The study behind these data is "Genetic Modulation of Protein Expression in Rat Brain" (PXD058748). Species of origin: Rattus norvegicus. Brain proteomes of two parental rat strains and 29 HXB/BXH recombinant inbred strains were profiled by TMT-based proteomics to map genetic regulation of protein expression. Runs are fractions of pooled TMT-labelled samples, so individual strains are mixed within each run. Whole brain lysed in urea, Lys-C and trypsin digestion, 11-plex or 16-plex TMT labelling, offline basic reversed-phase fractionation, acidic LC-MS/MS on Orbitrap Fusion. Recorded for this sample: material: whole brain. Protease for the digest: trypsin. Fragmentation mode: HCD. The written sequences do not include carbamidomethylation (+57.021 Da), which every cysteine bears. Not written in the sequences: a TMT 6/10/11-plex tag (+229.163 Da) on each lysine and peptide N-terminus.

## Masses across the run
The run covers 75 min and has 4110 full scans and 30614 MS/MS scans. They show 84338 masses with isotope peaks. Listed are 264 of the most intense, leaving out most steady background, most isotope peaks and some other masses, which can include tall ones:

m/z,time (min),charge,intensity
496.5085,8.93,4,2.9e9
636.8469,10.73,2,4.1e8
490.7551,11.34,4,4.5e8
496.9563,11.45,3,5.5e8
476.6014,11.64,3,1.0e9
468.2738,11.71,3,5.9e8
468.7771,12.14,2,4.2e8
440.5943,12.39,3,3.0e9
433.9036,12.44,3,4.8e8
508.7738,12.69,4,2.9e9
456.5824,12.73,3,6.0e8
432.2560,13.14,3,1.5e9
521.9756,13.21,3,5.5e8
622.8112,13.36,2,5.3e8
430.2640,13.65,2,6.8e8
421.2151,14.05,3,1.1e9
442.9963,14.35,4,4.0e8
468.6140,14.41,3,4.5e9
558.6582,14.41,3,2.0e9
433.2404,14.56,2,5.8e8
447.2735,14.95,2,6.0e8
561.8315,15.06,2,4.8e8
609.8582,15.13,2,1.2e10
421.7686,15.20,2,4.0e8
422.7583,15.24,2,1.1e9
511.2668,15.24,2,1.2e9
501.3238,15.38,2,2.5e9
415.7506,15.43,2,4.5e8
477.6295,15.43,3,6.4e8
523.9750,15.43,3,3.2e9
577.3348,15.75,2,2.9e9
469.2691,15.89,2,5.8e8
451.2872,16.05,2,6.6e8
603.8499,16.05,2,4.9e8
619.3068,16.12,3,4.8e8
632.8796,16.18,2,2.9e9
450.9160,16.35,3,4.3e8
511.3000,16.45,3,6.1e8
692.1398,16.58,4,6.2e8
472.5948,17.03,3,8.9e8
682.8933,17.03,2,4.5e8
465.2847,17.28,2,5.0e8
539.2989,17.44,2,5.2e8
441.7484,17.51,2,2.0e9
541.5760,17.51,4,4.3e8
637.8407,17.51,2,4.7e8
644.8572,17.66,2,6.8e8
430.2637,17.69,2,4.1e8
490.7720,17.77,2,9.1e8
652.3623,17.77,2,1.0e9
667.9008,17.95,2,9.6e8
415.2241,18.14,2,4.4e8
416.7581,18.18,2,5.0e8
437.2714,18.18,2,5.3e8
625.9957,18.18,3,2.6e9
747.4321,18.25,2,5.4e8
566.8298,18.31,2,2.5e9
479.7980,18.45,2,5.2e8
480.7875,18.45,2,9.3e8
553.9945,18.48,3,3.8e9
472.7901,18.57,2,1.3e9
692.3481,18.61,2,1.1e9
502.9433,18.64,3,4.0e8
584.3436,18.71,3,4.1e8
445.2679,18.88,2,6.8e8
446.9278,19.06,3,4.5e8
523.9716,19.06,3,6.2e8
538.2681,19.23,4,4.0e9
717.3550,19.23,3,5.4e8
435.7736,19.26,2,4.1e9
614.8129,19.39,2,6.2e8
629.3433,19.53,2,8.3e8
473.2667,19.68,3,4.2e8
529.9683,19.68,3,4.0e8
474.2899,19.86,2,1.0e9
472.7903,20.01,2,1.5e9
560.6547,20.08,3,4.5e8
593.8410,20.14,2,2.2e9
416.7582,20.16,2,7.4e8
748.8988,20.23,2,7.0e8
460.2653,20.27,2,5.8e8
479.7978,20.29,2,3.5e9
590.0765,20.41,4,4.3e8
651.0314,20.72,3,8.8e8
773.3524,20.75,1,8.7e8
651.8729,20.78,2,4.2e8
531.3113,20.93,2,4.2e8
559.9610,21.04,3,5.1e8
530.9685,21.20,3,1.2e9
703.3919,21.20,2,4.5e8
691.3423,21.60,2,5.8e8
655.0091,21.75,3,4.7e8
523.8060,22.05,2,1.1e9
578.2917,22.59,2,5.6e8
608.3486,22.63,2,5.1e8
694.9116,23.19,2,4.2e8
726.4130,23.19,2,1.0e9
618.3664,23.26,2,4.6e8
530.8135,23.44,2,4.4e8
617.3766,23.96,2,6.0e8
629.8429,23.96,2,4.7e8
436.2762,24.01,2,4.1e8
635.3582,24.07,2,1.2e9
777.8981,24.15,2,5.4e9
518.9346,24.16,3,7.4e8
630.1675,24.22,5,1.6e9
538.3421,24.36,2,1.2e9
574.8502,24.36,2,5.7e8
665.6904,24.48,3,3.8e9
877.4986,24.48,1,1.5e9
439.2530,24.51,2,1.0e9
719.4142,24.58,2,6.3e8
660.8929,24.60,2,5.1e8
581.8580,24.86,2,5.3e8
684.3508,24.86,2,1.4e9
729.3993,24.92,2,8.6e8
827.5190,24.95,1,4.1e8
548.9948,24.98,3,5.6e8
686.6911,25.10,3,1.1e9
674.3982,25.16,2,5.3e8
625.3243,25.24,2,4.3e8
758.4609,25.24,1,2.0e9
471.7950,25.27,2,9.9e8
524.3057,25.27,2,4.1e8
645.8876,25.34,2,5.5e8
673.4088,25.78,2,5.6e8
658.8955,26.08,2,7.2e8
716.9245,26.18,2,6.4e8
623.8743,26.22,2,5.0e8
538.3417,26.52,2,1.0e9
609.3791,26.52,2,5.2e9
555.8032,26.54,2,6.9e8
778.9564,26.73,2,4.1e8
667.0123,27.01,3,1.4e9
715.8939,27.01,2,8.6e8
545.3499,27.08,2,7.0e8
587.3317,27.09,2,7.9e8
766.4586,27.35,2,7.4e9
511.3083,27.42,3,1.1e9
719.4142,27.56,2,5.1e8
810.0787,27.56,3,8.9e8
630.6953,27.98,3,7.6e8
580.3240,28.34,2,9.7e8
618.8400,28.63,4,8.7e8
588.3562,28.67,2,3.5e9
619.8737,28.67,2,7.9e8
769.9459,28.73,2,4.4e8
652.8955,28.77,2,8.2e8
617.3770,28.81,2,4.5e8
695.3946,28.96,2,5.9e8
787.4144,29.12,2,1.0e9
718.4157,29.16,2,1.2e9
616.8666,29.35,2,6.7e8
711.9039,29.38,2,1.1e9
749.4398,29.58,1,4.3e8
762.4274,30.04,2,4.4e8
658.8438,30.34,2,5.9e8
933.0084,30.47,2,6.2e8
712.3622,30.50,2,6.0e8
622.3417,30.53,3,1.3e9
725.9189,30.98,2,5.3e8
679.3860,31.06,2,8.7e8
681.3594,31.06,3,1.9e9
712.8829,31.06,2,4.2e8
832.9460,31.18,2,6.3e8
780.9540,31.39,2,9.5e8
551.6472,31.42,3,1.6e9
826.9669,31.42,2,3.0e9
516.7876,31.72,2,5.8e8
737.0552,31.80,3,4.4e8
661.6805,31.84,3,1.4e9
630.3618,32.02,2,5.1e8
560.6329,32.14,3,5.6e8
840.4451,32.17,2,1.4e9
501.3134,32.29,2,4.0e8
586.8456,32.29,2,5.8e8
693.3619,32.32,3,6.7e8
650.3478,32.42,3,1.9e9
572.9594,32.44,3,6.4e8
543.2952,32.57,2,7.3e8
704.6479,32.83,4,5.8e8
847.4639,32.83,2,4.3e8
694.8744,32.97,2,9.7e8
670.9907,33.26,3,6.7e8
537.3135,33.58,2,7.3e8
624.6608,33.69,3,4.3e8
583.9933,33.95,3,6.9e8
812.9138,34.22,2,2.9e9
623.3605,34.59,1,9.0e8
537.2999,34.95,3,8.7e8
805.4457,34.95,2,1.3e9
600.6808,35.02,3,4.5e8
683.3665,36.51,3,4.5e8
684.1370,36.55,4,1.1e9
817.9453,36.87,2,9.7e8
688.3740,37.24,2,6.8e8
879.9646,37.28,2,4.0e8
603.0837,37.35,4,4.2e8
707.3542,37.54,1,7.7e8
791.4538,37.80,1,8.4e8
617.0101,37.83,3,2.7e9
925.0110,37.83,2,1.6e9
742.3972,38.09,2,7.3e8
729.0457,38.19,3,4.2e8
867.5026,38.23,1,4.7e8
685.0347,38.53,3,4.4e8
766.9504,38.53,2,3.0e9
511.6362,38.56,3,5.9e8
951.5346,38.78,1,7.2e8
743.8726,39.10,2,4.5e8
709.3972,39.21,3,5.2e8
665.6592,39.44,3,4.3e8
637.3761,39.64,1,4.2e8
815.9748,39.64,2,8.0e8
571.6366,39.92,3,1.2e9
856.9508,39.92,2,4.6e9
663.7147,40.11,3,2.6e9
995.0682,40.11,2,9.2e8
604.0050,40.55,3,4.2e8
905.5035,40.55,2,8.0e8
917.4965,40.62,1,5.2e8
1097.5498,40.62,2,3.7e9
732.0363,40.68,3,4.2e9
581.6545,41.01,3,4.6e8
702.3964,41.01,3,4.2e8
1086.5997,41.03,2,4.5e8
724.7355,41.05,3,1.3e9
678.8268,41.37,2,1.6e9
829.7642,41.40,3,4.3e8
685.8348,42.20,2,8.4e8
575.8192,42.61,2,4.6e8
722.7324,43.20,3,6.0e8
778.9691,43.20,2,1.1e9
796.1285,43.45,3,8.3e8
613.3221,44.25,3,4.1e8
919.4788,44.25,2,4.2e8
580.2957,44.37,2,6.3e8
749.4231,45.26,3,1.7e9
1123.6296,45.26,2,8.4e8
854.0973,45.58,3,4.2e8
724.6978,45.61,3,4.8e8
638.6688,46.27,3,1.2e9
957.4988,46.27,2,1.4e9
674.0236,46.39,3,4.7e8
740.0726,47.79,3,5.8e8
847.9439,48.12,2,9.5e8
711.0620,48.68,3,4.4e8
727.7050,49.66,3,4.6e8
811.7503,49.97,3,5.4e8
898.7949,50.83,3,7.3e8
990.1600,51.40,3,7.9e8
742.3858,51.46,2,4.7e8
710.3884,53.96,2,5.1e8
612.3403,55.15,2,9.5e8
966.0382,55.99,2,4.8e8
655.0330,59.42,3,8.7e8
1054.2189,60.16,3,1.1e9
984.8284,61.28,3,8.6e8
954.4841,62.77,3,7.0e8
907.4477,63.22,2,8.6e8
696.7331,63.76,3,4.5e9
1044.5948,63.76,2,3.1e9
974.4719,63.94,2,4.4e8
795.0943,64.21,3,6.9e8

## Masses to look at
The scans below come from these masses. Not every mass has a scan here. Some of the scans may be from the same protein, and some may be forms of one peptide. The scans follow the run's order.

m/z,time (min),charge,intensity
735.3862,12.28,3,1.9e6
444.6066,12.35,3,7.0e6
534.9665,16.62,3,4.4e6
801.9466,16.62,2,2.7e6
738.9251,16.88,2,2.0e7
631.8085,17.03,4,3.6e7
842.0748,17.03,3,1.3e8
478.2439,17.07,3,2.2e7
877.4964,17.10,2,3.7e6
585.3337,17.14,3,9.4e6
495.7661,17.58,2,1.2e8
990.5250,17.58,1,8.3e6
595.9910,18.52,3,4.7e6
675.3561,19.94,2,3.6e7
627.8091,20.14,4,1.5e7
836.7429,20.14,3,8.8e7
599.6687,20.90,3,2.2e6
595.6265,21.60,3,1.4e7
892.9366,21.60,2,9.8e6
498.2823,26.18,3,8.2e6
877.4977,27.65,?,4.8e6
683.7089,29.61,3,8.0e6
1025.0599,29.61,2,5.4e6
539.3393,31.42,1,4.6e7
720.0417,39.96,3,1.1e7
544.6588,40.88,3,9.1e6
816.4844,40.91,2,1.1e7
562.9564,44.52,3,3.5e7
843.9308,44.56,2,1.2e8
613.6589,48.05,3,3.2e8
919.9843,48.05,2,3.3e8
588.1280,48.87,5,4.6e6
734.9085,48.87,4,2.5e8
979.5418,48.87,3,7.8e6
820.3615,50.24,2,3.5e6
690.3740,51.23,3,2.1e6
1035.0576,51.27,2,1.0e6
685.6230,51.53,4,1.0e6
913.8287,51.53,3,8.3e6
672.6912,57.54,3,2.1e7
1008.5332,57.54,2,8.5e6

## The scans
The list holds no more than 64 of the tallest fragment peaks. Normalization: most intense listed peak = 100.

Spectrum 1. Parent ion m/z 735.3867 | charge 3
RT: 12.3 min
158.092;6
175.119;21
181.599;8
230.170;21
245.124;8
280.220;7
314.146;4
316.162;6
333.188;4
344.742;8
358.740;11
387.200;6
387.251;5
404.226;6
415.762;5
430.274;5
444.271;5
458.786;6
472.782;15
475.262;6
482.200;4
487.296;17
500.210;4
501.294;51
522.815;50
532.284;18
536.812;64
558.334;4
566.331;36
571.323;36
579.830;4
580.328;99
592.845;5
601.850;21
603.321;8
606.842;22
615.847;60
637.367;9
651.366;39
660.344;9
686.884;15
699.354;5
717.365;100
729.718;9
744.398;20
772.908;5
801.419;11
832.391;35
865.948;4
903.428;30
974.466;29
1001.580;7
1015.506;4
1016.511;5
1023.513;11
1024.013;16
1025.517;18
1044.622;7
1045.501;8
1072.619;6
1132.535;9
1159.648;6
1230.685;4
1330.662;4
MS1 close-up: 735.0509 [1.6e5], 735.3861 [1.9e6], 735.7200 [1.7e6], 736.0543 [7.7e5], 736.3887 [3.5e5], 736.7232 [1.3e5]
Matched peaks: y1 at 175.119 | y3 at 333.188 | y4 at 404.226 | y5 at 475.262 | y6 at 532.284 | y7 at 603.321 | y8 at 660.344 | y9 at 717.365 | y10 at 832.391 | y11 at 903.428 | y12 at 974.466 | y13 at 1045.501 | y14 at 1132.535 | b2(2+) at 358.740 | b3(2+) at 387.251 | b4(2+) at 415.762 | b5(2+) at 444.271 | b6(2+) at 472.782 | b7 at 1001.580 | b7(2+) at 501.294 | b8 at 1072.619 | b8(2+) at 536.812 | b9 at 1159.648 | b9(2+) at 580.328 | b10 at 1230.685 | b10(2+) at 615.847 | b11(2+) at 651.366 | b12(2+) at 686.884 | b13(2+) at 744.398 | b14(2+) at 772.908 | b15(2+) at 801.419 | y1-17 at 158.092 | y2-17 at 245.124 | y3-17 at 316.162 | y4-17 at 387.200 | y9-18 at 699.354 | b9-18(2+) at 571.323 | b10-18(2+) at 606.842 | a8 at 1044.622 | intact tag at 230.170
Peptide candidates: {"KEGGGGGASAAADGGAGAAASR": "99%"}

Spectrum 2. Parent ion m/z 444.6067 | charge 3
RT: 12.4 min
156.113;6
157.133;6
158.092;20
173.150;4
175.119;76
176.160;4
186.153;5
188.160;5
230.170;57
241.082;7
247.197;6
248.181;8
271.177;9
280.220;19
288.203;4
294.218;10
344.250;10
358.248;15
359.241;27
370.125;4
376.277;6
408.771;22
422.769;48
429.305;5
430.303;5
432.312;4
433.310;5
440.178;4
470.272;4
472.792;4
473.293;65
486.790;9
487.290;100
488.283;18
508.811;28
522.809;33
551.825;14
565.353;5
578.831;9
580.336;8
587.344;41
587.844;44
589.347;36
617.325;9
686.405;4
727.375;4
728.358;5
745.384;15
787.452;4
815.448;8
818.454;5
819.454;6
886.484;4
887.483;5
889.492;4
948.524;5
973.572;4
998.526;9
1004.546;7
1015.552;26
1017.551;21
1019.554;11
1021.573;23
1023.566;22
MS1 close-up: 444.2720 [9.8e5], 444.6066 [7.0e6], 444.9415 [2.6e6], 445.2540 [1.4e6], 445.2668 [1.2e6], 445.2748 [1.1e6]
Matched peaks: y1 at 175.119 | y2 at 288.203 | y3 at 359.241 | y4 at 488.283 | y5 at 617.325 | y6 at 745.384 | b1(2+) at 294.218 | b2(2+) at 358.248 | b3(2+) at 422.769 | b4 at 973.572 | b4(2+) at 487.290 | b5(2+) at 522.809 | y1-17 at 158.092 | y2-17 at 271.177 | y4-18 at 470.272 | y6-18 at 727.375 | y6-17 at 728.358 | intact tag at 230.170
Peptide candidates: {"KQEEALR": "99%"}

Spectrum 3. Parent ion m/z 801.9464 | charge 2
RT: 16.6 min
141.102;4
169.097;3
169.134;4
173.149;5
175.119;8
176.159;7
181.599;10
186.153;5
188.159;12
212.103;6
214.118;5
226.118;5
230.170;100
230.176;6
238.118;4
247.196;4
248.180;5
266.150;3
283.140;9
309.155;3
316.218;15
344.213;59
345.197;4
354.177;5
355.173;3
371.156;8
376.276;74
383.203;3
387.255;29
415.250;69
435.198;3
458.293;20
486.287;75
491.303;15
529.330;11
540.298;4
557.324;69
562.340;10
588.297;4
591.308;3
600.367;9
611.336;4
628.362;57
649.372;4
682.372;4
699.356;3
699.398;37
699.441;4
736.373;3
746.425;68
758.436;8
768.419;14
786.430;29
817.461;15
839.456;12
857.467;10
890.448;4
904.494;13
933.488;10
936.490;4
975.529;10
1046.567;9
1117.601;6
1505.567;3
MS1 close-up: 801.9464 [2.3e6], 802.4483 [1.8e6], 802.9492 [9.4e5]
Matched peaks: y1 at 376.276 | y2 at 491.303 | y3 at 562.340 | y4 at 649.372 | y5 at 746.425 | y6 at 817.461 | y7 at 904.494 | y8 at 975.529 | y9 at 1046.567 | y10 at 1117.601 | b1 at 344.213 | b2 at 415.250 | b3 at 486.287 | b4 at 557.324 | b5 at 628.362 | b6 at 699.398 | b7 at 786.430 | b8 at 857.467 | b4-17 at 540.298 | b5-17 at 611.336 | b6-17 at 682.372 | b7-18 at 768.419 | b8-18 at 839.456 | a1 at 316.218 | a2 at 387.255 | a3 at 458.293 | a4 at 529.330 | a5 at 600.367 | a7 at 758.436 | int AP-28 at 141.102 | int AP at 169.097 | int AAA at 214.118 | int PSAD at 371.156 | intact tag at 230.170
Peptide candidates: {"NAAAAASAPSADK": "99%"}

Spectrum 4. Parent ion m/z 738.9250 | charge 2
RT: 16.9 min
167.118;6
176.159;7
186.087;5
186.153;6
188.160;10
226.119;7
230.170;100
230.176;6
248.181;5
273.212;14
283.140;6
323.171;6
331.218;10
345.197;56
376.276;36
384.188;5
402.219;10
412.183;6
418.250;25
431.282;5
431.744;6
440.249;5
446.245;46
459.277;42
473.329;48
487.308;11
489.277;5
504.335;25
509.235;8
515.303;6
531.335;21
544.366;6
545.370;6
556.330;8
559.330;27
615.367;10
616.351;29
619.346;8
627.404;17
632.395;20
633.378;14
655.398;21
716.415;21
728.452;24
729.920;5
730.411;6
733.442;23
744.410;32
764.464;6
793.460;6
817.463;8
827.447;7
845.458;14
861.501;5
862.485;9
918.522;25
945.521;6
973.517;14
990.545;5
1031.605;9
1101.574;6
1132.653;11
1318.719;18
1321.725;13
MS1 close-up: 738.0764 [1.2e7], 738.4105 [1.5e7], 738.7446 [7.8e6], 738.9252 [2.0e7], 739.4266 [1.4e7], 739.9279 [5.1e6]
Matched peaks: y1 at 376.276 | y2 at 504.335 | y3 at 632.395 | y4 at 733.442 | y5 at 861.501 | y6 at 918.522 | y7 at 1031.605 | y8 at 1132.653 | b1 at 345.197 | b2 at 446.245 | b3 at 559.330 | b4 at 616.351 | b5 at 744.410 | b6 at 845.458 | b7 at 973.517 | b8 at 1101.574 | y2-17 at 487.308 | y3-17 at 615.367 | y4-17 at 716.415 | b6-18 at 827.447 | a2 at 418.250 | a3 at 531.335 | a6 at 817.463 | a7 at 945.521 | prec-18(2+) at 729.920 | prec-17(2+) at 730.411 | int GQ at 186.087 | intact tag at 230.170
Peptide candidates: {"DTLGQTQQK": "99%"}

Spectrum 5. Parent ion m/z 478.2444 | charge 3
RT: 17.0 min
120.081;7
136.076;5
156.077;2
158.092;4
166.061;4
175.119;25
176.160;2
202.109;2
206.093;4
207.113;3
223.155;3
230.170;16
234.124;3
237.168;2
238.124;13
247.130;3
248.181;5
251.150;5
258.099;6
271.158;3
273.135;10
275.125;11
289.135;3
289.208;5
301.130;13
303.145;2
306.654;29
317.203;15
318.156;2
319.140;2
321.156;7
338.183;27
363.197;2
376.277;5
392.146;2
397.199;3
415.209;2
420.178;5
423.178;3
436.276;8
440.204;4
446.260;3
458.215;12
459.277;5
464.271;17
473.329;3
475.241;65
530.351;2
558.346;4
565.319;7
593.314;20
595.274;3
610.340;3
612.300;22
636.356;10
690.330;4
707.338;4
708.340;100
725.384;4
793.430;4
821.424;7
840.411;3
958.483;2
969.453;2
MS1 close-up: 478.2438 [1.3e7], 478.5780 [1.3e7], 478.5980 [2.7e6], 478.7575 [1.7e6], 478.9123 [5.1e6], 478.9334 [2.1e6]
Matched peaks: y1 at 175.119 | y2 at 338.183 | y3 at 475.241 | y3(2+) at 238.124 | y4 at 612.300 | y4(2+) at 306.654 | y5 at 725.384 | y5(2+) at 363.197 | y6 at 840.411 | y7 at 969.453 | b1 at 317.203 | b2 at 464.271 | b3 at 593.314 | b4 at 708.340 | b5 at 821.424 | b6 at 958.483 | y1-17 at 158.092 | y2-17 at 321.156 | y3-17 at 458.215 | y4-17 at 595.274 | b2-18 at 446.260 | b4-18 at 690.330 | a1 at 289.208 | a2 at 436.276 | a3 at 565.319 | a5 at 793.430 | int IH-28 at 223.155 | int HH-28 at 247.130 | int IH at 251.150 | int HY-28 at 273.135 | int HH at 275.125 | int HY at 301.130 | int FED at 392.146 | immonium F at 120.081 | immonium Y at 136.076 | intact tag at 230.170
Peptide candidates: {"SFEDIHHYR": "99%"}

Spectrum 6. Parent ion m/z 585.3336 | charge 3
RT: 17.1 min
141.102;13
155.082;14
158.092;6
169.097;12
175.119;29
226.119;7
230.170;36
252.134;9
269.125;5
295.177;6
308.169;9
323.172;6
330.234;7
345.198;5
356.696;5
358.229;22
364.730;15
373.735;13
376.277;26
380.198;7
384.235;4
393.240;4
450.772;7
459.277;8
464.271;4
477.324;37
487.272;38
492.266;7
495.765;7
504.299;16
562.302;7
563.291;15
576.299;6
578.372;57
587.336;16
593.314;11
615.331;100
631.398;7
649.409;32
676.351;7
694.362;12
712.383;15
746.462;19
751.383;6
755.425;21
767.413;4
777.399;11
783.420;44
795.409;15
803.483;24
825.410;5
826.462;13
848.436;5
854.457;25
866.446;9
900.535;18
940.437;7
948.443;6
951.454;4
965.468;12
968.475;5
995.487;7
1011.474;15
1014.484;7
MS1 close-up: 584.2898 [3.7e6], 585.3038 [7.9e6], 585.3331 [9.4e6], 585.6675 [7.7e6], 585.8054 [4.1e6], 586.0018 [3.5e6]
Matched peaks: y1 at 376.277 | y2 at 477.324 | y3 at 578.372 | y4 at 649.409 | y5 at 746.462 | y5(2+) at 373.735 | y6 at 803.483 | y7 at 900.535 | y7(2+) at 450.772 | b1 at 358.229 | b2 at 487.272 | b3 at 615.331 | b4 at 712.383 | b5 at 783.420 | b6 at 854.457 | y4-18 at 631.398 | y5-18(2+) at 364.730 | y6-18(2+) at 393.240 | a1 at 330.234 | a2 at 459.277 | a3 at 587.336 | a5 at 755.425 | a6 at 826.462 | int PA-28 at 141.102 | int PG at 155.082 | int PA at 169.097 | int QP at 226.119 | int PGP at 252.134 | int APGP at 323.172 | intact tag at 230.170
Peptide candidates: {"QEQPAAPGPATTK": "99%"}

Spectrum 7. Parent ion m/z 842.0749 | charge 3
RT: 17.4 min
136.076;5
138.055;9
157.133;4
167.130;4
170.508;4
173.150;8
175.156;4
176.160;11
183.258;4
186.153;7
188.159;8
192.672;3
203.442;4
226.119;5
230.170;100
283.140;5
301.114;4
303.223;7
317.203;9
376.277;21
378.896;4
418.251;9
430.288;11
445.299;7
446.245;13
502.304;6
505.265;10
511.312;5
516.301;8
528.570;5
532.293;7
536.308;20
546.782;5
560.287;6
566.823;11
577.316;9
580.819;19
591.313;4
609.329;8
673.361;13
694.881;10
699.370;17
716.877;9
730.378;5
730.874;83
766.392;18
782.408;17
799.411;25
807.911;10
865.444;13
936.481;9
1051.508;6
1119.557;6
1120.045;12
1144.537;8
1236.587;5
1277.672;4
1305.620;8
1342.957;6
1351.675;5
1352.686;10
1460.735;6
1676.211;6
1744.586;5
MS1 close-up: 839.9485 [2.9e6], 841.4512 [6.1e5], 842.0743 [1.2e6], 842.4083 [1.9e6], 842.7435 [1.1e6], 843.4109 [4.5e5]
Matched peaks: y1 at 376.277 | y2 at 536.308 | y3 at 699.370 | b1 at 317.203 | b2 at 446.245 | b3 at 560.287 | b5(2+) at 516.301 | b6(2+) at 580.819 | b7(2+) at 609.329 | b8(2+) at 673.361 | b9 at 1460.735 | b9(2+) at 730.874 | b10(2+) at 766.392 | y4-64 at 782.408 | a2 at 418.251 | a3 at 532.293 | int NEG at 301.114 | immonium Y at 136.076 | intact tag at 230.170
Peptide candidates: {"SENKNEGQDAM(+15.99)M(+15.99)YCK": "99%"}

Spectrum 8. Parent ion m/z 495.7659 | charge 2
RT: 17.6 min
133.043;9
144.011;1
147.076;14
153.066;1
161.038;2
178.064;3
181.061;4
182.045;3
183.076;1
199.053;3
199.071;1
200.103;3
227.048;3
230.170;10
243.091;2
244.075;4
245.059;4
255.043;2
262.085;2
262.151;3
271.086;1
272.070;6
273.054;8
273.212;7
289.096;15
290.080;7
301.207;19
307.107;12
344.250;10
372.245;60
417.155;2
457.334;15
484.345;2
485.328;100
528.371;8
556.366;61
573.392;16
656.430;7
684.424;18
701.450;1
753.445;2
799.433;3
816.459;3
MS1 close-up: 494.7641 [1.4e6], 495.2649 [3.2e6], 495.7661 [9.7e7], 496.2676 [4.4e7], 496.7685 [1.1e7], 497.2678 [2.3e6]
Matched peaks: y1 at 147.076 | y2 at 307.107 | b1 at 301.207 | b2 at 372.245 | b3 at 485.328 | b4 at 556.366 | b5 at 684.424 | y2-18 at 289.096 | y2-17 at 290.080 | y3-18 at 417.155 | a1 at 273.212 | a2 at 344.250 | a3 at 457.334 | a4 at 528.371 | a5 at 656.430 | int AQ at 200.103 | immonium C(cam) at 133.043 | intact tag at 230.170
Peptide candidates: {"AALAQCQ": "99%"}

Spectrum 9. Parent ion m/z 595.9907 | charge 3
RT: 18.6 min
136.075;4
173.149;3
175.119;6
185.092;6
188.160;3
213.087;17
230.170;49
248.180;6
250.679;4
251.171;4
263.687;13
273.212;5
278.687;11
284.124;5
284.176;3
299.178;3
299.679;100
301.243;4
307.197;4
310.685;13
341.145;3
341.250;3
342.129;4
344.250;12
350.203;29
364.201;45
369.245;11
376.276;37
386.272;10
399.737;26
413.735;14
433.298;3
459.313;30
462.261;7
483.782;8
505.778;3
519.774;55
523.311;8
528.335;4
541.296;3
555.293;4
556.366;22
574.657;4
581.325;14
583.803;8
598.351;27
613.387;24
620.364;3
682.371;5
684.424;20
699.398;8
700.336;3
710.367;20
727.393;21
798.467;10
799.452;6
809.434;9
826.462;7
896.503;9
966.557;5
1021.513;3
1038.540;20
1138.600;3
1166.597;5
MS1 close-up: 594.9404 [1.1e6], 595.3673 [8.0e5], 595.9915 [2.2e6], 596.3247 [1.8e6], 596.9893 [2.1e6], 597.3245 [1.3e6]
Matched peaks: y1 at 376.276 | y2 at 523.311 | y3 at 620.364 | y3(2+) at 310.685 | b1 at 386.272 | b3 at 598.351 | b3(2+) at 299.679 | b4 at 727.393 | b4(2+) at 364.201 | b5 at 826.462 | b5(2+) at 413.735 | b6(2+) at 462.261 | b7 at 1038.540 | b7(2+) at 519.774 | b8(2+) at 555.293 | b9 at 1166.597 | b9(2+) at 583.803 | y2-64 at 459.313 | y3-64 at 556.366 | y3-64(2+) at 278.687 | y4-64 at 613.387 | y5-64 at 684.424 | y6-64 at 799.452 | y7-64 at 896.503 | b3-17 at 581.325 | b4-17 at 710.367 | b5-17 at 809.434 | b7-17 at 1021.513 | a4 at 699.398 | a5 at 798.467 | a9 at 1138.600 | prec-64(3+) at 574.657 | int PD-28 at 185.092 | int PD at 213.087 | int PDA at 284.124 | int PDAG at 341.145 | int PDE at 342.129 | intact tag at 230.170
Peptide candidates: {"RPDEVPDAGPM(+15.99)K": "99%"}

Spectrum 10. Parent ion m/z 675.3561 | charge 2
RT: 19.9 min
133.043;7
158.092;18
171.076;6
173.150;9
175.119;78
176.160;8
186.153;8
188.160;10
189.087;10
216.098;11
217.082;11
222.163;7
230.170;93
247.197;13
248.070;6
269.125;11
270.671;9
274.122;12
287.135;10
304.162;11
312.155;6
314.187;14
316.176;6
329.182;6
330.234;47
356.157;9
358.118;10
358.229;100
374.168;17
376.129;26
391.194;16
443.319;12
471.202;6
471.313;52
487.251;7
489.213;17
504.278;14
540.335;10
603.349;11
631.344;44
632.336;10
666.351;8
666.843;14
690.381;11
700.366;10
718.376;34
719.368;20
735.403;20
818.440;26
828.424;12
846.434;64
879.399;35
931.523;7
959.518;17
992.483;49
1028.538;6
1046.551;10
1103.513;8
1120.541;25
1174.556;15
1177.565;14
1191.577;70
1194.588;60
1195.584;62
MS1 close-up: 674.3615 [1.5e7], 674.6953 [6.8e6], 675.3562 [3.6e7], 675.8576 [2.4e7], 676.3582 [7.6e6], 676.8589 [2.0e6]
Matched peaks: y1 at 175.119 | y2 at 304.162 | y3 at 391.194 | y4 at 504.278 | y5 at 632.336 | y6 at 719.368 | y7 at 879.399 | y8 at 992.483 | b1 at 358.229 | b2 at 471.313 | b3 at 631.344 | b4 at 718.376 | b5 at 846.434 | b6 at 959.518 | b7 at 1046.551 | y1-17 at 158.092 | y2-17 at 287.135 | y3-17 at 374.168 | y4-17 at 487.251 | b4-18 at 700.366 | b5-18 at 828.424 | b7-18 at 1028.538 | a1 at 330.234 | a2 at 443.319 | a3 at 603.349 | a4 at 690.381 | a5 at 818.440 | a6 at 931.523 | prec-18(2+) at 666.351 | prec-17(2+) at 666.843 | int SE-28 at 189.087 | int SQ at 216.098 | int SE at 217.082 | int CS at 248.070 | int IC at 274.122 | int SQL at 329.182 | int CSQ-18 at 358.118 | int CSQ at 376.129 | int ICSQ at 489.213 | immonium C(cam) at 133.043 | intact tag at 230.170
Peptide candidates: {"QICSQLSER": "99%"}

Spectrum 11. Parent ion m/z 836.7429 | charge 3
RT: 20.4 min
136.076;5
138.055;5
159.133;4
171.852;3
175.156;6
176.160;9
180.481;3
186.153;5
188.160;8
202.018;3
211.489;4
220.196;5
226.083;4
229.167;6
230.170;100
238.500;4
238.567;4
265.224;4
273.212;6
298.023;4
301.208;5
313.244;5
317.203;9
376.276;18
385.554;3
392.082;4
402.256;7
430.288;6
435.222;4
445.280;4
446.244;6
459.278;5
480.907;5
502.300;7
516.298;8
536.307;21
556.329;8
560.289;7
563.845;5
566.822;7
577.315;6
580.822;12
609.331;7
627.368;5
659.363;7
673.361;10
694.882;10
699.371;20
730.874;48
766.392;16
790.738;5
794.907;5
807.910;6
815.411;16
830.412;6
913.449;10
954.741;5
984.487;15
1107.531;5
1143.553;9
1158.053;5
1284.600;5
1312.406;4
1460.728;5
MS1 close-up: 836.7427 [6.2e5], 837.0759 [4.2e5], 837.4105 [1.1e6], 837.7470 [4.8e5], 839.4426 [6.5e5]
Compared with scan 7, the neutral mass is about 16.00 Da lighter. The peaks in common include that scan's b7(2+), b8(2+), b9, b9(2+), b10(2+), y1, y2 and y3.
Matched peaks: y1 at 376.276 | y2 at 536.307 | y3 at 699.371 | y4 at 830.412 | b1 at 317.203 | b2 at 446.244 | b3 at 560.289 | b4(2+) at 459.278 | b5(2+) at 516.298 | b6(2+) at 580.822 | b7(2+) at 609.331 | b8(2+) at 673.361 | b9 at 1460.728 | b9(2+) at 730.874 | b10(2+) at 766.392 | y5-64 at 913.449 | y6-64 at 984.487 | y9-64 at 1284.600 | prec-64(3+) at 815.411 | immonium Y at 136.076 | intact tag at 230.170
Peptide candidates: {"SENKNEGQDAM(+15.99)MYCK": "95%"}

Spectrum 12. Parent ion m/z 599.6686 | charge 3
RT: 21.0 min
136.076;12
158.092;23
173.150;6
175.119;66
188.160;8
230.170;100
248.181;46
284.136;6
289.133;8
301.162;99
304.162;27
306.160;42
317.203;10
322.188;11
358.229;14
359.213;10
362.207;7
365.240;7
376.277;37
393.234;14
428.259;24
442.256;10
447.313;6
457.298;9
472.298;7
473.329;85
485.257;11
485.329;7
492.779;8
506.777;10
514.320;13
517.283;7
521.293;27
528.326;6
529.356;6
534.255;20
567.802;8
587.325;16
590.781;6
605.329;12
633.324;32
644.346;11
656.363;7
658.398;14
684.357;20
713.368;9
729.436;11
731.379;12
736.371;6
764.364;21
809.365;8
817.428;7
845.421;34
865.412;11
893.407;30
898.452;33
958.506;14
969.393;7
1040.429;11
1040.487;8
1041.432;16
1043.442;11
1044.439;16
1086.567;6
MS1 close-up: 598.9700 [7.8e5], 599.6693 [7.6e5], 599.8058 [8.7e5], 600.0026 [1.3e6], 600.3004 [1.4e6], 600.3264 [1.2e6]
Matched peaks: y1 at 376.277 | y2 at 473.329 | b1 at 359.213 | b2 at 472.298 | b3 at 587.325 | b4 at 644.346 | b5 at 731.379 | b6 at 845.421 | b7 at 958.506 | b8 at 1086.567 | b5-18 at 713.368 | a6 at 817.428 | intact tag at 230.170
Peptide candidates: {"ELDGSNLQTHPK": "99%"}

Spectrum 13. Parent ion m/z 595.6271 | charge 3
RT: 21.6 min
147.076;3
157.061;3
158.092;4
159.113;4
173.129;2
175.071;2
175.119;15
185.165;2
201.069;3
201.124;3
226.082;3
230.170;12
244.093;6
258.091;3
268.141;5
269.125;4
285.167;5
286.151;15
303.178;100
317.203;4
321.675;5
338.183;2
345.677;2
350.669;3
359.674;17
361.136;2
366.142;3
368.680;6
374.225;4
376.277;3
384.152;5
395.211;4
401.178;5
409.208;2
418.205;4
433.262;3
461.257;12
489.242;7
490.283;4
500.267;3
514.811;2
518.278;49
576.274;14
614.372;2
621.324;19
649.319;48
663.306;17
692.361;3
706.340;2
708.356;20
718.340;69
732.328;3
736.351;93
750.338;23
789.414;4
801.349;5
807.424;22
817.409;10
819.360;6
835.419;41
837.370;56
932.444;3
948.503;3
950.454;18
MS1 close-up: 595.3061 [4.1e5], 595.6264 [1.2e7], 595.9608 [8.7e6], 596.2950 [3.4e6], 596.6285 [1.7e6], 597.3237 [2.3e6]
Matched peaks: y1 at 175.119 | y2 at 303.178 | y3 at 418.205 | y4 at 489.242 | y5 at 576.274 | y6 at 663.306 | y7 at 750.338 | y8 at 837.370 | y9 at 950.454 | b1 at 317.203 | b2 at 374.225 | b3 at 461.257 | b4 at 518.278 | b5 at 649.319 | b6 at 736.351 | b7 at 835.419 | b8 at 948.503 | y1-17 at 158.092 | y2-18 at 285.167 | y2-17 at 286.151 | y3-17 at 401.178 | y7-18 at 732.328 | y8-18 at 819.360 | y9-18 at 932.444 | b4-18 at 500.267 | b6-18 at 718.340 | b7-18 at 817.409 | a3 at 433.262 | a4 at 490.283 | a5 at 621.324 | a6 at 708.356 | a7 at 807.424 | int SS-28 at 147.076 | int SS-18 at 157.061 | int IS-28 at 173.129 | int SS at 175.071 | int IS at 201.124 | int DQ at 244.093 | int SSAD at 361.136 | intact tag at 230.170
Peptide candidates: {"SGSGMSVISSSSADQR": "99%"}

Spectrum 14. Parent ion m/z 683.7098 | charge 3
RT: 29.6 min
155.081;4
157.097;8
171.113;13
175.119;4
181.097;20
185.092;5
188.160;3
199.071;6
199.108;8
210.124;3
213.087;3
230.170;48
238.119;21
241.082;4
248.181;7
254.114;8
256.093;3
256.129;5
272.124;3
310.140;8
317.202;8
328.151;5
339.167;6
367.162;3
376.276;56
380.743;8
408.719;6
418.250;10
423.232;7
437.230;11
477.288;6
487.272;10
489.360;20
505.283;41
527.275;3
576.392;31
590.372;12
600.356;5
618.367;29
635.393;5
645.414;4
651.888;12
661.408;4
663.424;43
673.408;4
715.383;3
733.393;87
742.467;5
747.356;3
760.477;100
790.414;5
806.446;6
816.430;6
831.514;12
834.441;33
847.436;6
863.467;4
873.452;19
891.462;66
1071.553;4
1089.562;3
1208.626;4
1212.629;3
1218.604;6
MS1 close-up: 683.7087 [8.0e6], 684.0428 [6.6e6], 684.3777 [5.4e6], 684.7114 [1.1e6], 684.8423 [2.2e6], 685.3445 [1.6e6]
Matched peaks: y1 at 376.276 | y2 at 489.360 | y3 at 576.392 | y4 at 663.424 | y5 at 760.477 | y5(2+) at 380.743 | y6 at 831.514 | b1 at 317.202 | b2 at 418.250 | b3 at 505.283 | b4 at 618.367 | b5 at 733.393 | b6 at 834.441 | b7 at 891.462 | b9 at 1089.562 | b10 at 1218.604 | y4-18 at 645.414 | y5-18 at 742.467 | b3-18 at 487.272 | b4-18 at 600.356 | b5-18 at 715.383 | b7-18 at 873.452 | b9-18 at 1071.553 | a3 at 477.288 | a4 at 590.372 | a6 at 806.446 | a7 at 863.467 | int GP at 155.081 | int PS-28 at 157.097 | int PT-28 at 171.113 | int PT-18 at 181.097 | int PS at 185.092 | int PT at 199.108 | int TGP-18 at 238.119 | int PSS-18 at 254.114 | int TGP at 256.129 | int PSS at 272.124 | int PTE-18 at 310.140 | int PTE at 328.151 | intact tag at 230.170
Peptide candidates: {"STSIDTGPTEAPSSLK": "99%"}

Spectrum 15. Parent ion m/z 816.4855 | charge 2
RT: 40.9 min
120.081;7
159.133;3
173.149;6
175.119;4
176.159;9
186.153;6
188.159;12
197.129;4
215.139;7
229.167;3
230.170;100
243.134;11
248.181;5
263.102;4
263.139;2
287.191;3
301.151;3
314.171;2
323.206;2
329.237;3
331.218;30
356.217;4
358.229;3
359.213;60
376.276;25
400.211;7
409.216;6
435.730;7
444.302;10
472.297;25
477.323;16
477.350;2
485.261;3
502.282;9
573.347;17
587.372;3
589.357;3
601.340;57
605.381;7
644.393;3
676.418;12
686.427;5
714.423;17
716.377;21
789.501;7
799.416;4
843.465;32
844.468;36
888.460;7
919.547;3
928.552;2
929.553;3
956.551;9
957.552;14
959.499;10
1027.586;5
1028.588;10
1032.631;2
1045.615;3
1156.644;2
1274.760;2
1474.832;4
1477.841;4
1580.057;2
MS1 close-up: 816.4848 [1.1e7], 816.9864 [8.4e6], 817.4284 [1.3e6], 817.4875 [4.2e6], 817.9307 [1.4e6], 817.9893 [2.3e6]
Matched peaks: y1 at 376.276 | y2 at 477.323 | y3 at 605.381 | y4 at 676.418 | y5 at 789.501 | b1 at 359.213 | b2 at 472.297 | b3 at 601.340 | b4 at 714.423 | b5 at 843.465 | b6 at 956.551 | b7 at 1027.586 | y3-18 at 587.372 | a1 at 331.218 | a2 at 444.302 | a3 at 573.347 | a4 at 686.427 | a6 at 928.552 | int LE-28 at 215.139 | int LE at 243.134 | int AQT at 301.151 | int ELA at 314.171 | int LEL at 356.217 | int LELE at 485.261 | intact tag at 230.170
Peptide candidates: {"ELELELAQTK": "99%"}

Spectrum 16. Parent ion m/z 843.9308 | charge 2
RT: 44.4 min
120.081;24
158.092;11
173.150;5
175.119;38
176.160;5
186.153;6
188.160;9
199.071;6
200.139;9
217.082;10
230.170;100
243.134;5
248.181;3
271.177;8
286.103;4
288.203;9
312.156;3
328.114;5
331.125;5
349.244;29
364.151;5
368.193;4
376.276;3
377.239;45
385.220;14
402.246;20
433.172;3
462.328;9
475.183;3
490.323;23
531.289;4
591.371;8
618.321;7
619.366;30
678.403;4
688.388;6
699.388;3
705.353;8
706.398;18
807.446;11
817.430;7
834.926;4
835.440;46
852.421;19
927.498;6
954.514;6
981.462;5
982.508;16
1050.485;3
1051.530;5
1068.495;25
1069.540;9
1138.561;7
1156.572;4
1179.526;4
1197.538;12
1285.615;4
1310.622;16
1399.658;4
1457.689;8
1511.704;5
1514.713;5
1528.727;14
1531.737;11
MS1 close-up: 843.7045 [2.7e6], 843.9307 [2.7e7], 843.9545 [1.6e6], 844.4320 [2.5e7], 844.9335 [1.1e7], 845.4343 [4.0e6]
Matched peaks: y1 at 175.119 | y2 at 288.203 | y3 at 402.246 | y4 at 531.289 | y5 at 618.321 | y6 at 705.353 | y7 at 852.421 | y8 at 981.462 | y9 at 1068.495 | y10 at 1197.538 | y11 at 1310.622 | b1 at 377.239 | b2 at 490.323 | b3 at 619.366 | b4 at 706.398 | b5 at 835.440 | b6 at 982.508 | b7 at 1069.540 | b8 at 1156.572 | b9 at 1285.615 | b10 at 1399.658 | y1-17 at 158.092 | y2-17 at 271.177 | y3-17 at 385.220 | y9-18 at 1050.485 | y10-18 at 1179.526 | b4-18 at 688.388 | b5-18 at 817.430 | b7-18 at 1051.530 | b8-18 at 1138.561 | a1 at 349.244 | a2 at 462.328 | a3 at 591.371 | a4 at 678.403 | a5 at 807.446 | a6 at 954.514 | prec-18(2+) at 834.926 | int ES-18 at 199.071 | int ES at 217.082 | int LE at 243.134 | int SEN at 331.125 | int SEF at 364.151 | immonium F at 120.081 | intact tag at 230.170
Peptide candidates: {"FLESEFSSENLR": "99%"}

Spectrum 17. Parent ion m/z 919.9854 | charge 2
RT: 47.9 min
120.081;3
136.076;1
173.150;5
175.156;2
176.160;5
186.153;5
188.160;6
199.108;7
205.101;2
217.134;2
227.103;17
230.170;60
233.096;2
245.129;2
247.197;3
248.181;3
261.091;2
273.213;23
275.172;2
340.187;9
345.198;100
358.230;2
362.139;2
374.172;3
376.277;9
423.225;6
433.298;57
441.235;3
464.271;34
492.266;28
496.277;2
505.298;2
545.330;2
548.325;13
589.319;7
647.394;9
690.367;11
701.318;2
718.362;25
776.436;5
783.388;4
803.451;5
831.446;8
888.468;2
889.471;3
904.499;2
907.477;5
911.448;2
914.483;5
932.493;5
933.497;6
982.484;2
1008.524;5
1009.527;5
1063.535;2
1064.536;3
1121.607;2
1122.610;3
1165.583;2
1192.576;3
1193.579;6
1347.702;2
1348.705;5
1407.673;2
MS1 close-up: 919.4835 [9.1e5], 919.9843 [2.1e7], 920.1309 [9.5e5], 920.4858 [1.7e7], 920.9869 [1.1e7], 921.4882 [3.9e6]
Matched peaks: y1 at 376.277 | y2 at 433.298 | y3 at 548.325 | y4 at 647.394 | y5 at 776.436 | y6 at 907.477 | y7 at 1008.524 | y8 at 1121.607 | y10 at 1347.702 | b1 at 345.198 | b2 at 492.266 | b3 at 589.319 | b4 at 718.362 | b5 at 831.446 | b6 at 932.493 | b7 at 1063.535 | b8 at 1192.576 | y6-18 at 889.471 | b6-18 at 914.483 | a2 at 464.271 | a4 at 690.367 | a5 at 803.451 | a6 at 904.499 | int PE-28 at 199.108 | int TM-28 at 205.101 | int FP-28 at 217.134 | int PE at 227.103 | int TM at 233.096 | int FP at 245.129 | int ME at 261.091 | int PEL at 340.187 | int TME at 362.139 | int FPE at 374.172 | int PELT at 441.235 | int PELTME at 701.318 | immonium F at 120.081 | intact tag at 230.170 | b6+i at 933.497 | y7+i at 1009.527 | y8+i at 1122.610
Peptide candidates: {"DFPELTMEVDGK": "99%"}

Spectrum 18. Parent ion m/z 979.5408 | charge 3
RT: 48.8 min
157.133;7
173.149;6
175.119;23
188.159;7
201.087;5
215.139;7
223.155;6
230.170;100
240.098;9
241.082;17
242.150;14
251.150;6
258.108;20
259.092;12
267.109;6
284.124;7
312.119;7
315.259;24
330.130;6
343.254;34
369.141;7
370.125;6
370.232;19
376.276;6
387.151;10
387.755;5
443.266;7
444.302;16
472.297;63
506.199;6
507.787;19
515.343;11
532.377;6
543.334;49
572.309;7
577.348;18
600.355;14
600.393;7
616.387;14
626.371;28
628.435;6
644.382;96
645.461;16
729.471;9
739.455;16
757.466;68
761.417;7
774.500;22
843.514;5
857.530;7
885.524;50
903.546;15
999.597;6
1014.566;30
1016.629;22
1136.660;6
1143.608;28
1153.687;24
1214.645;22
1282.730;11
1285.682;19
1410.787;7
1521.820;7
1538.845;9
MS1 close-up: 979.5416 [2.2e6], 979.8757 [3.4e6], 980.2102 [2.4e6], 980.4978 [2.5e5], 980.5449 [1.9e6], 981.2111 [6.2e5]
Matched peaks: y1 at 175.119 | y2 at 532.377 | y3 at 645.461 | y4 at 774.500 | y4(2+) at 387.755 | y5 at 903.546 | y6 at 1016.629 | y7 at 1153.687 | y7(2+) at 577.348 | y8 at 1282.730 | y9 at 1410.787 | y10 at 1538.845 | b1 at 343.254 | b2 at 472.297 | b3 at 543.334 | b4 at 644.382 | b5 at 757.466 | b6 at 885.524 | b7 at 1014.566 | b8 at 1143.608 | b9 at 1214.645 | b10 at 1285.682 | y3-17 at 628.435 | y5-18(2+) at 443.266 | y6-17 at 999.597 | y7-17 at 1136.660 | y10-17 at 1521.820 | y10-17(2+) at 761.417 | b4-18 at 626.371 | b5-18 at 739.455 | a1 at 315.259 | a2 at 444.302 | a3 at 515.343 | a4 at 616.387 | a5 at 729.471 | a6 at 857.530 | int EA at 201.087 | int TL at 215.139 | int HL-28 at 223.155 | int QE-18 at 240.098 | int EE-18 at 241.082 | int LQ at 242.150 | int HL at 251.150 | int QE at 258.108 | int EE at 259.092 | int EH at 267.109 | int EEA-18 at 312.119 | int EEA at 330.130 | int QEE-18 at 369.141 | int QEE at 387.151 | int ELK at 600.393 | intact tag at 230.170
Peptide candidates: {"LEATLQEEAAIQQEHLEELKR": "99%"}

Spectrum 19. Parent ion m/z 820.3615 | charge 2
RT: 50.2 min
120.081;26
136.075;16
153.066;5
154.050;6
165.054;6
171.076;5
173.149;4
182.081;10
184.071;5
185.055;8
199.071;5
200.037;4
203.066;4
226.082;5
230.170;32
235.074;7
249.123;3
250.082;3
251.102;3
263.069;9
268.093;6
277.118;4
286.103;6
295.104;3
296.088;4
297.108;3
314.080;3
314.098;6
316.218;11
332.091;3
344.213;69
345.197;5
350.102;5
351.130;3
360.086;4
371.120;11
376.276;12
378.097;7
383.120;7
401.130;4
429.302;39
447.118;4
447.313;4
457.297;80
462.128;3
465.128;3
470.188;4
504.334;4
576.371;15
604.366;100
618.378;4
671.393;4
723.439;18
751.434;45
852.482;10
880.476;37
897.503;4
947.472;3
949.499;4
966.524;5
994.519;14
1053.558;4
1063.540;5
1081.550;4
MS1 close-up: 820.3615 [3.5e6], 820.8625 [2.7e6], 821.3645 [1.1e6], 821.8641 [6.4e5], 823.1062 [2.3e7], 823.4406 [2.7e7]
Matched peaks: y1 at 182.081 | y2 at 297.108 | b1 at 344.213 | b2 at 457.297 | b3 at 604.366 | b4 at 751.434 | b5 at 880.476 | b6 at 994.519 | b7 at 1081.550 | b7-18 at 1063.540 | a1 at 316.218 | a2 at 429.302 | a3 at 576.371 | a4 at 723.439 | a5 at 852.482 | a6 at 966.524 | a7 at 1053.558 | int SM(+15.99) at 235.074 | int FE-28 at 249.123 | int M(+15.99)D at 263.069 | int FE at 277.118 | int SM(+15.99)D-18 at 332.091 | int SM(+15.99)D at 350.102 | int M(+15.99)DD at 378.097 | int SM(+15.99)DD at 465.128 | immonium F at 120.081 | immonium Y at 136.075 | intact tag at 230.170
Peptide candidates: {"NIFFENSM(+15.99)DDY": "99%"}

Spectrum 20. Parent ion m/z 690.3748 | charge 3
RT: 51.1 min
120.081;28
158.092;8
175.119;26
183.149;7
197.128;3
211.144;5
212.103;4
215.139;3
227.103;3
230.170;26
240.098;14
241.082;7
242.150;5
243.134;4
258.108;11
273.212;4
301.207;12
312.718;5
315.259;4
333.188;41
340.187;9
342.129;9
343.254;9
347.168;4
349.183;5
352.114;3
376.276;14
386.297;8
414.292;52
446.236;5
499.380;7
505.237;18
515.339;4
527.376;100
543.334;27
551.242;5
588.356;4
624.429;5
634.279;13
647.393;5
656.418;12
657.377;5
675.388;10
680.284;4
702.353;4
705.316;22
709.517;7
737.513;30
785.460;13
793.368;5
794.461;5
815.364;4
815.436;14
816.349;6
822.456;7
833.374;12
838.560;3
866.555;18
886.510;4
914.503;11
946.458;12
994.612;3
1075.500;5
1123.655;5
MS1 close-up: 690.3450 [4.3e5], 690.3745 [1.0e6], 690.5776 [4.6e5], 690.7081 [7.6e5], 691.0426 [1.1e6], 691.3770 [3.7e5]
Matched peaks: y1 at 175.119 | y3 at 333.188 | y5 at 505.237 | y6 at 634.279 | y7 at 705.316 | y8 at 833.374 | y9 at 946.458 | y10 at 1075.500 | b1 at 301.207 | b2 at 414.292 | b3 at 527.376 | b4 at 624.429 | b5 at 737.513 | b6 at 866.555 | b7 at 994.612 | b8 at 1123.655 | y1-17 at 158.092 | y8-18 at 815.364 | y8-17 at 816.349 | a1 at 273.212 | a2 at 386.297 | a3 at 499.380 | a5 at 709.517 | a6 at 838.560 | int LP-28 at 183.149 | int LP at 211.144 | int LE-28 at 215.139 | int EQ-18 at 240.098 | int LQ at 242.150 | int LE at 243.134 | int EQ at 258.108 | int PLE at 340.187 | intact tag at 230.170
Peptide candidates: {"ALLPLEQELQAEGDGTR": "99%"}

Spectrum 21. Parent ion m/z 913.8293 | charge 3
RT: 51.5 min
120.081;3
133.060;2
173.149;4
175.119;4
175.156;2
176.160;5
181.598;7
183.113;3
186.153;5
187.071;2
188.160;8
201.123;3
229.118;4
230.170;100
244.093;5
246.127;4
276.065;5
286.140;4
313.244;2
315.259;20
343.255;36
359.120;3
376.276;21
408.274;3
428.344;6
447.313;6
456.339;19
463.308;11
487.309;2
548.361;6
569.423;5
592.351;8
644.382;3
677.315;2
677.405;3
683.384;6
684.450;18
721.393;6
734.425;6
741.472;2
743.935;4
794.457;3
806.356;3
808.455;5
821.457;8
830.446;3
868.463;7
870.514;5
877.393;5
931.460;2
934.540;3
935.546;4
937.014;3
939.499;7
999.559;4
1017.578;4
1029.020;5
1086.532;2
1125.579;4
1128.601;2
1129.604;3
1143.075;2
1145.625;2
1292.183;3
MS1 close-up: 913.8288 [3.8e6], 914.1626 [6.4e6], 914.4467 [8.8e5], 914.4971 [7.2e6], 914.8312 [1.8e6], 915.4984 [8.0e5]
Matched peaks: y1 at 376.276 | y2 at 463.308 | y3 at 592.351 | y4 at 721.393 | y5 at 868.463 | y6 at 939.499 | y7 at 1125.579 | b1 at 343.255 | b2 at 456.339 | b3 at 569.423 | b4 at 684.450 | b5 at 741.472 | b6 at 870.514 | b7 at 999.559 | b8 at 1128.601 | b9-18(2+) at 734.425 | a1 at 315.259 | a2 at 428.344 | int GE at 187.071 | int LD-28 at 201.123 | int LD at 229.118 | int LDG at 286.140 | int EK at 487.309 | immonium F at 120.081 | intact tag at 230.170 | b8+i at 1129.604
Peptide candidates: {"LILDGEEEKEWAFEESK": "99%"}

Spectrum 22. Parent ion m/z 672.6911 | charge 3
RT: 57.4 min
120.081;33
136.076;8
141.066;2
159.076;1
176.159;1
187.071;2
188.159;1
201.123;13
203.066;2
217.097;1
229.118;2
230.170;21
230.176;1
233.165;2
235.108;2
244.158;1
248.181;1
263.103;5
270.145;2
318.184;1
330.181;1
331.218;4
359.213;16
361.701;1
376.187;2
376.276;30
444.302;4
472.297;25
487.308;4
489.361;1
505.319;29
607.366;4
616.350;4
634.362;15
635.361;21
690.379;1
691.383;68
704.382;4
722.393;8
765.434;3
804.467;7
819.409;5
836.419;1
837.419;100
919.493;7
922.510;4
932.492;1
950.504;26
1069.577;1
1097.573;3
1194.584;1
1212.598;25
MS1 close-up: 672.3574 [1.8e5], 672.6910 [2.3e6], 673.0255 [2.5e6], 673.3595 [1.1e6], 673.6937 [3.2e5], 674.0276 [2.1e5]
Matched peaks: y1 at 376.276 | y2 at 505.319 | y3 at 634.362 | y4 at 691.383 | y5 at 804.467 | y6 at 919.493 | b1 at 359.213 | b2 at 472.297 | b3 at 635.361 | b4 at 722.393 | b5 at 837.419 | b6 at 950.504 | b7 at 1097.573 | b8 at 1212.598 | y2-18 at 487.308 | y2-18(2+) at 244.158 | y3-18 at 616.350 | b4-18 at 704.382 | b5-18 at 819.409 | b6-18 at 932.492 | b8-18 at 1194.584 | a1 at 331.218 | a2 at 444.302 | a3 at 607.366 | a6 at 922.510 | a7 at 1069.577 | int GE-28 at 159.076 | int GE at 187.071 | int DL-28 at 201.123 | int SD at 203.066 | int DL at 229.118 | int FD-28 at 235.108 | int FD at 263.103 | int DLF at 376.187 | immonium F at 120.081 | immonium Y at 136.076 | intact tag at 230.170
Peptide candidates: {"ELYSDLFDIGEEK": "99%"}

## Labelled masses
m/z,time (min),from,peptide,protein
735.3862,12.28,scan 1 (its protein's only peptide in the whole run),KEGGGGGASAAADGGAGAAASR,Ksr1 (rests on one peptide)
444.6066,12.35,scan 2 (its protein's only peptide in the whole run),KQEEALR,Gigyf2 (rests on one peptide)
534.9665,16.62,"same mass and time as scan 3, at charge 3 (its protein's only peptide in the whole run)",NAAAAASAPSADK,Mrpl53 (rests on one peptide)
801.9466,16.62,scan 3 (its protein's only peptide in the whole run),NAAAAASAPSADK,Mrpl53 (rests on one peptide)
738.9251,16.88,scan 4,DTLGQTQQK,Calcoco1
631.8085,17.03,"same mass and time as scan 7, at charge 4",SENKNEGQDAM(+15.99)M(+15.99)YCK,Nptn
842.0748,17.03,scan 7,SENKNEGQDAM(+15.99)M(+15.99)YCK,Nptn
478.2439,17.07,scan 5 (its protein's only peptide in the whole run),SFEDIHHYR,Kras (or a close relative) (rests on one peptide)
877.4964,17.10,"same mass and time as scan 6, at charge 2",QEQPAAPGPATTK,Cend1
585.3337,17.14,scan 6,QEQPAAPGPATTK,Cend1
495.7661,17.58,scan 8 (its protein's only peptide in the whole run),AALAQCQ,Selenow (rests on one peptide)
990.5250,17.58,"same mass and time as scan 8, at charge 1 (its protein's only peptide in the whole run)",AALAQCQ,Selenow (rests on one peptide)
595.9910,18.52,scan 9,RPDEVPDAGPM(+15.99)K,Nptn
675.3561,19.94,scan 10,QICSQLSER,Rabgap1
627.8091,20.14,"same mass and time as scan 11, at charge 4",SENKNEGQDAM(+15.99)MYCK,Nptn
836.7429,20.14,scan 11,SENKNEGQDAM(+15.99)MYCK,Nptn
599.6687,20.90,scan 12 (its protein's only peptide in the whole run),ELDGSNLQTHPK,Itpkc (rests on one peptide)
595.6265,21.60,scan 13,SGSGMSVISSSSADQR,Itsn1
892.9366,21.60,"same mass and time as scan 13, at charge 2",SGSGMSVISSSSADQR,Itsn1
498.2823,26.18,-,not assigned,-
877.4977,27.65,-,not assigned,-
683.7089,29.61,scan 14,STSIDTGPTEAPSSLK,Itsn1
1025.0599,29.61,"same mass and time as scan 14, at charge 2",STSIDTGPTEAPSSLK,Itsn1
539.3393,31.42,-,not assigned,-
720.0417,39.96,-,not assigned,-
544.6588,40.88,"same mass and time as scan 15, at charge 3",ELELELAQTK,Rabgap1
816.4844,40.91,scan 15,ELELELAQTK,Rabgap1
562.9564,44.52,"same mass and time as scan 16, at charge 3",FLESEFSSENLR,Rgs7
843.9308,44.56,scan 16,FLESEFSSENLR,Rgs7
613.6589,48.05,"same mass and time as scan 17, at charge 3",DFPELTMEVDGK,Atp6v1a
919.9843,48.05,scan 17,DFPELTMEVDGK,Atp6v1a
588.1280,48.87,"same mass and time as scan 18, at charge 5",LEATLQEEAAIQQEHLEELKR,Letm1
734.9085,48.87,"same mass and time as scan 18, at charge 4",LEATLQEEAAIQQEHLEELKR,Letm1
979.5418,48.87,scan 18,LEATLQEEAAIQQEHLEELKR,Letm1
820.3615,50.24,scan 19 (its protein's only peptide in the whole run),NIFFENSM(+15.99)DDY,Scai (rests on one peptide)
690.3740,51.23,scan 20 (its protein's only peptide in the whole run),ALLPLEQELQAEGDGTR,Pex10 (rests on one peptide)
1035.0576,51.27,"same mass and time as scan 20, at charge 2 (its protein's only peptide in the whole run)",ALLPLEQELQAEGDGTR,Pex10 (rests on one peptide)
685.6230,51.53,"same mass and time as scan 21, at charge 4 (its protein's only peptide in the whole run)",LILDGEEEKEWAFEESK,Aasdhppt (rests on one peptide)
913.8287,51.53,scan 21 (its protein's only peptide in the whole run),LILDGEEEKEWAFEESK,Aasdhppt (rests on one peptide)
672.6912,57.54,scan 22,ELYSDLFDIGEEK,Pde10a
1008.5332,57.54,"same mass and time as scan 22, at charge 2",ELYSDLFDIGEEK,Pde10a

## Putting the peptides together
- Scans 7, 9 and 11: 2 peptides of Neuroplastin (Nptn, P97546). These scans cover residues 245-259 and 364-375 of its 393 residues.
- Scans 10 and 15: 2 peptides of RAB GTPase activating protein 1 (Rabgap1, D3ZX42). These scans cover residues 935-943 and 1005-1014 of its 1065 residues.
- Scans 13 and 14: 2 peptides of Intersectin-1 (Itsn1, Q9WVE9). These scans cover residues 313-328 and 968-983 of its 1713 residues.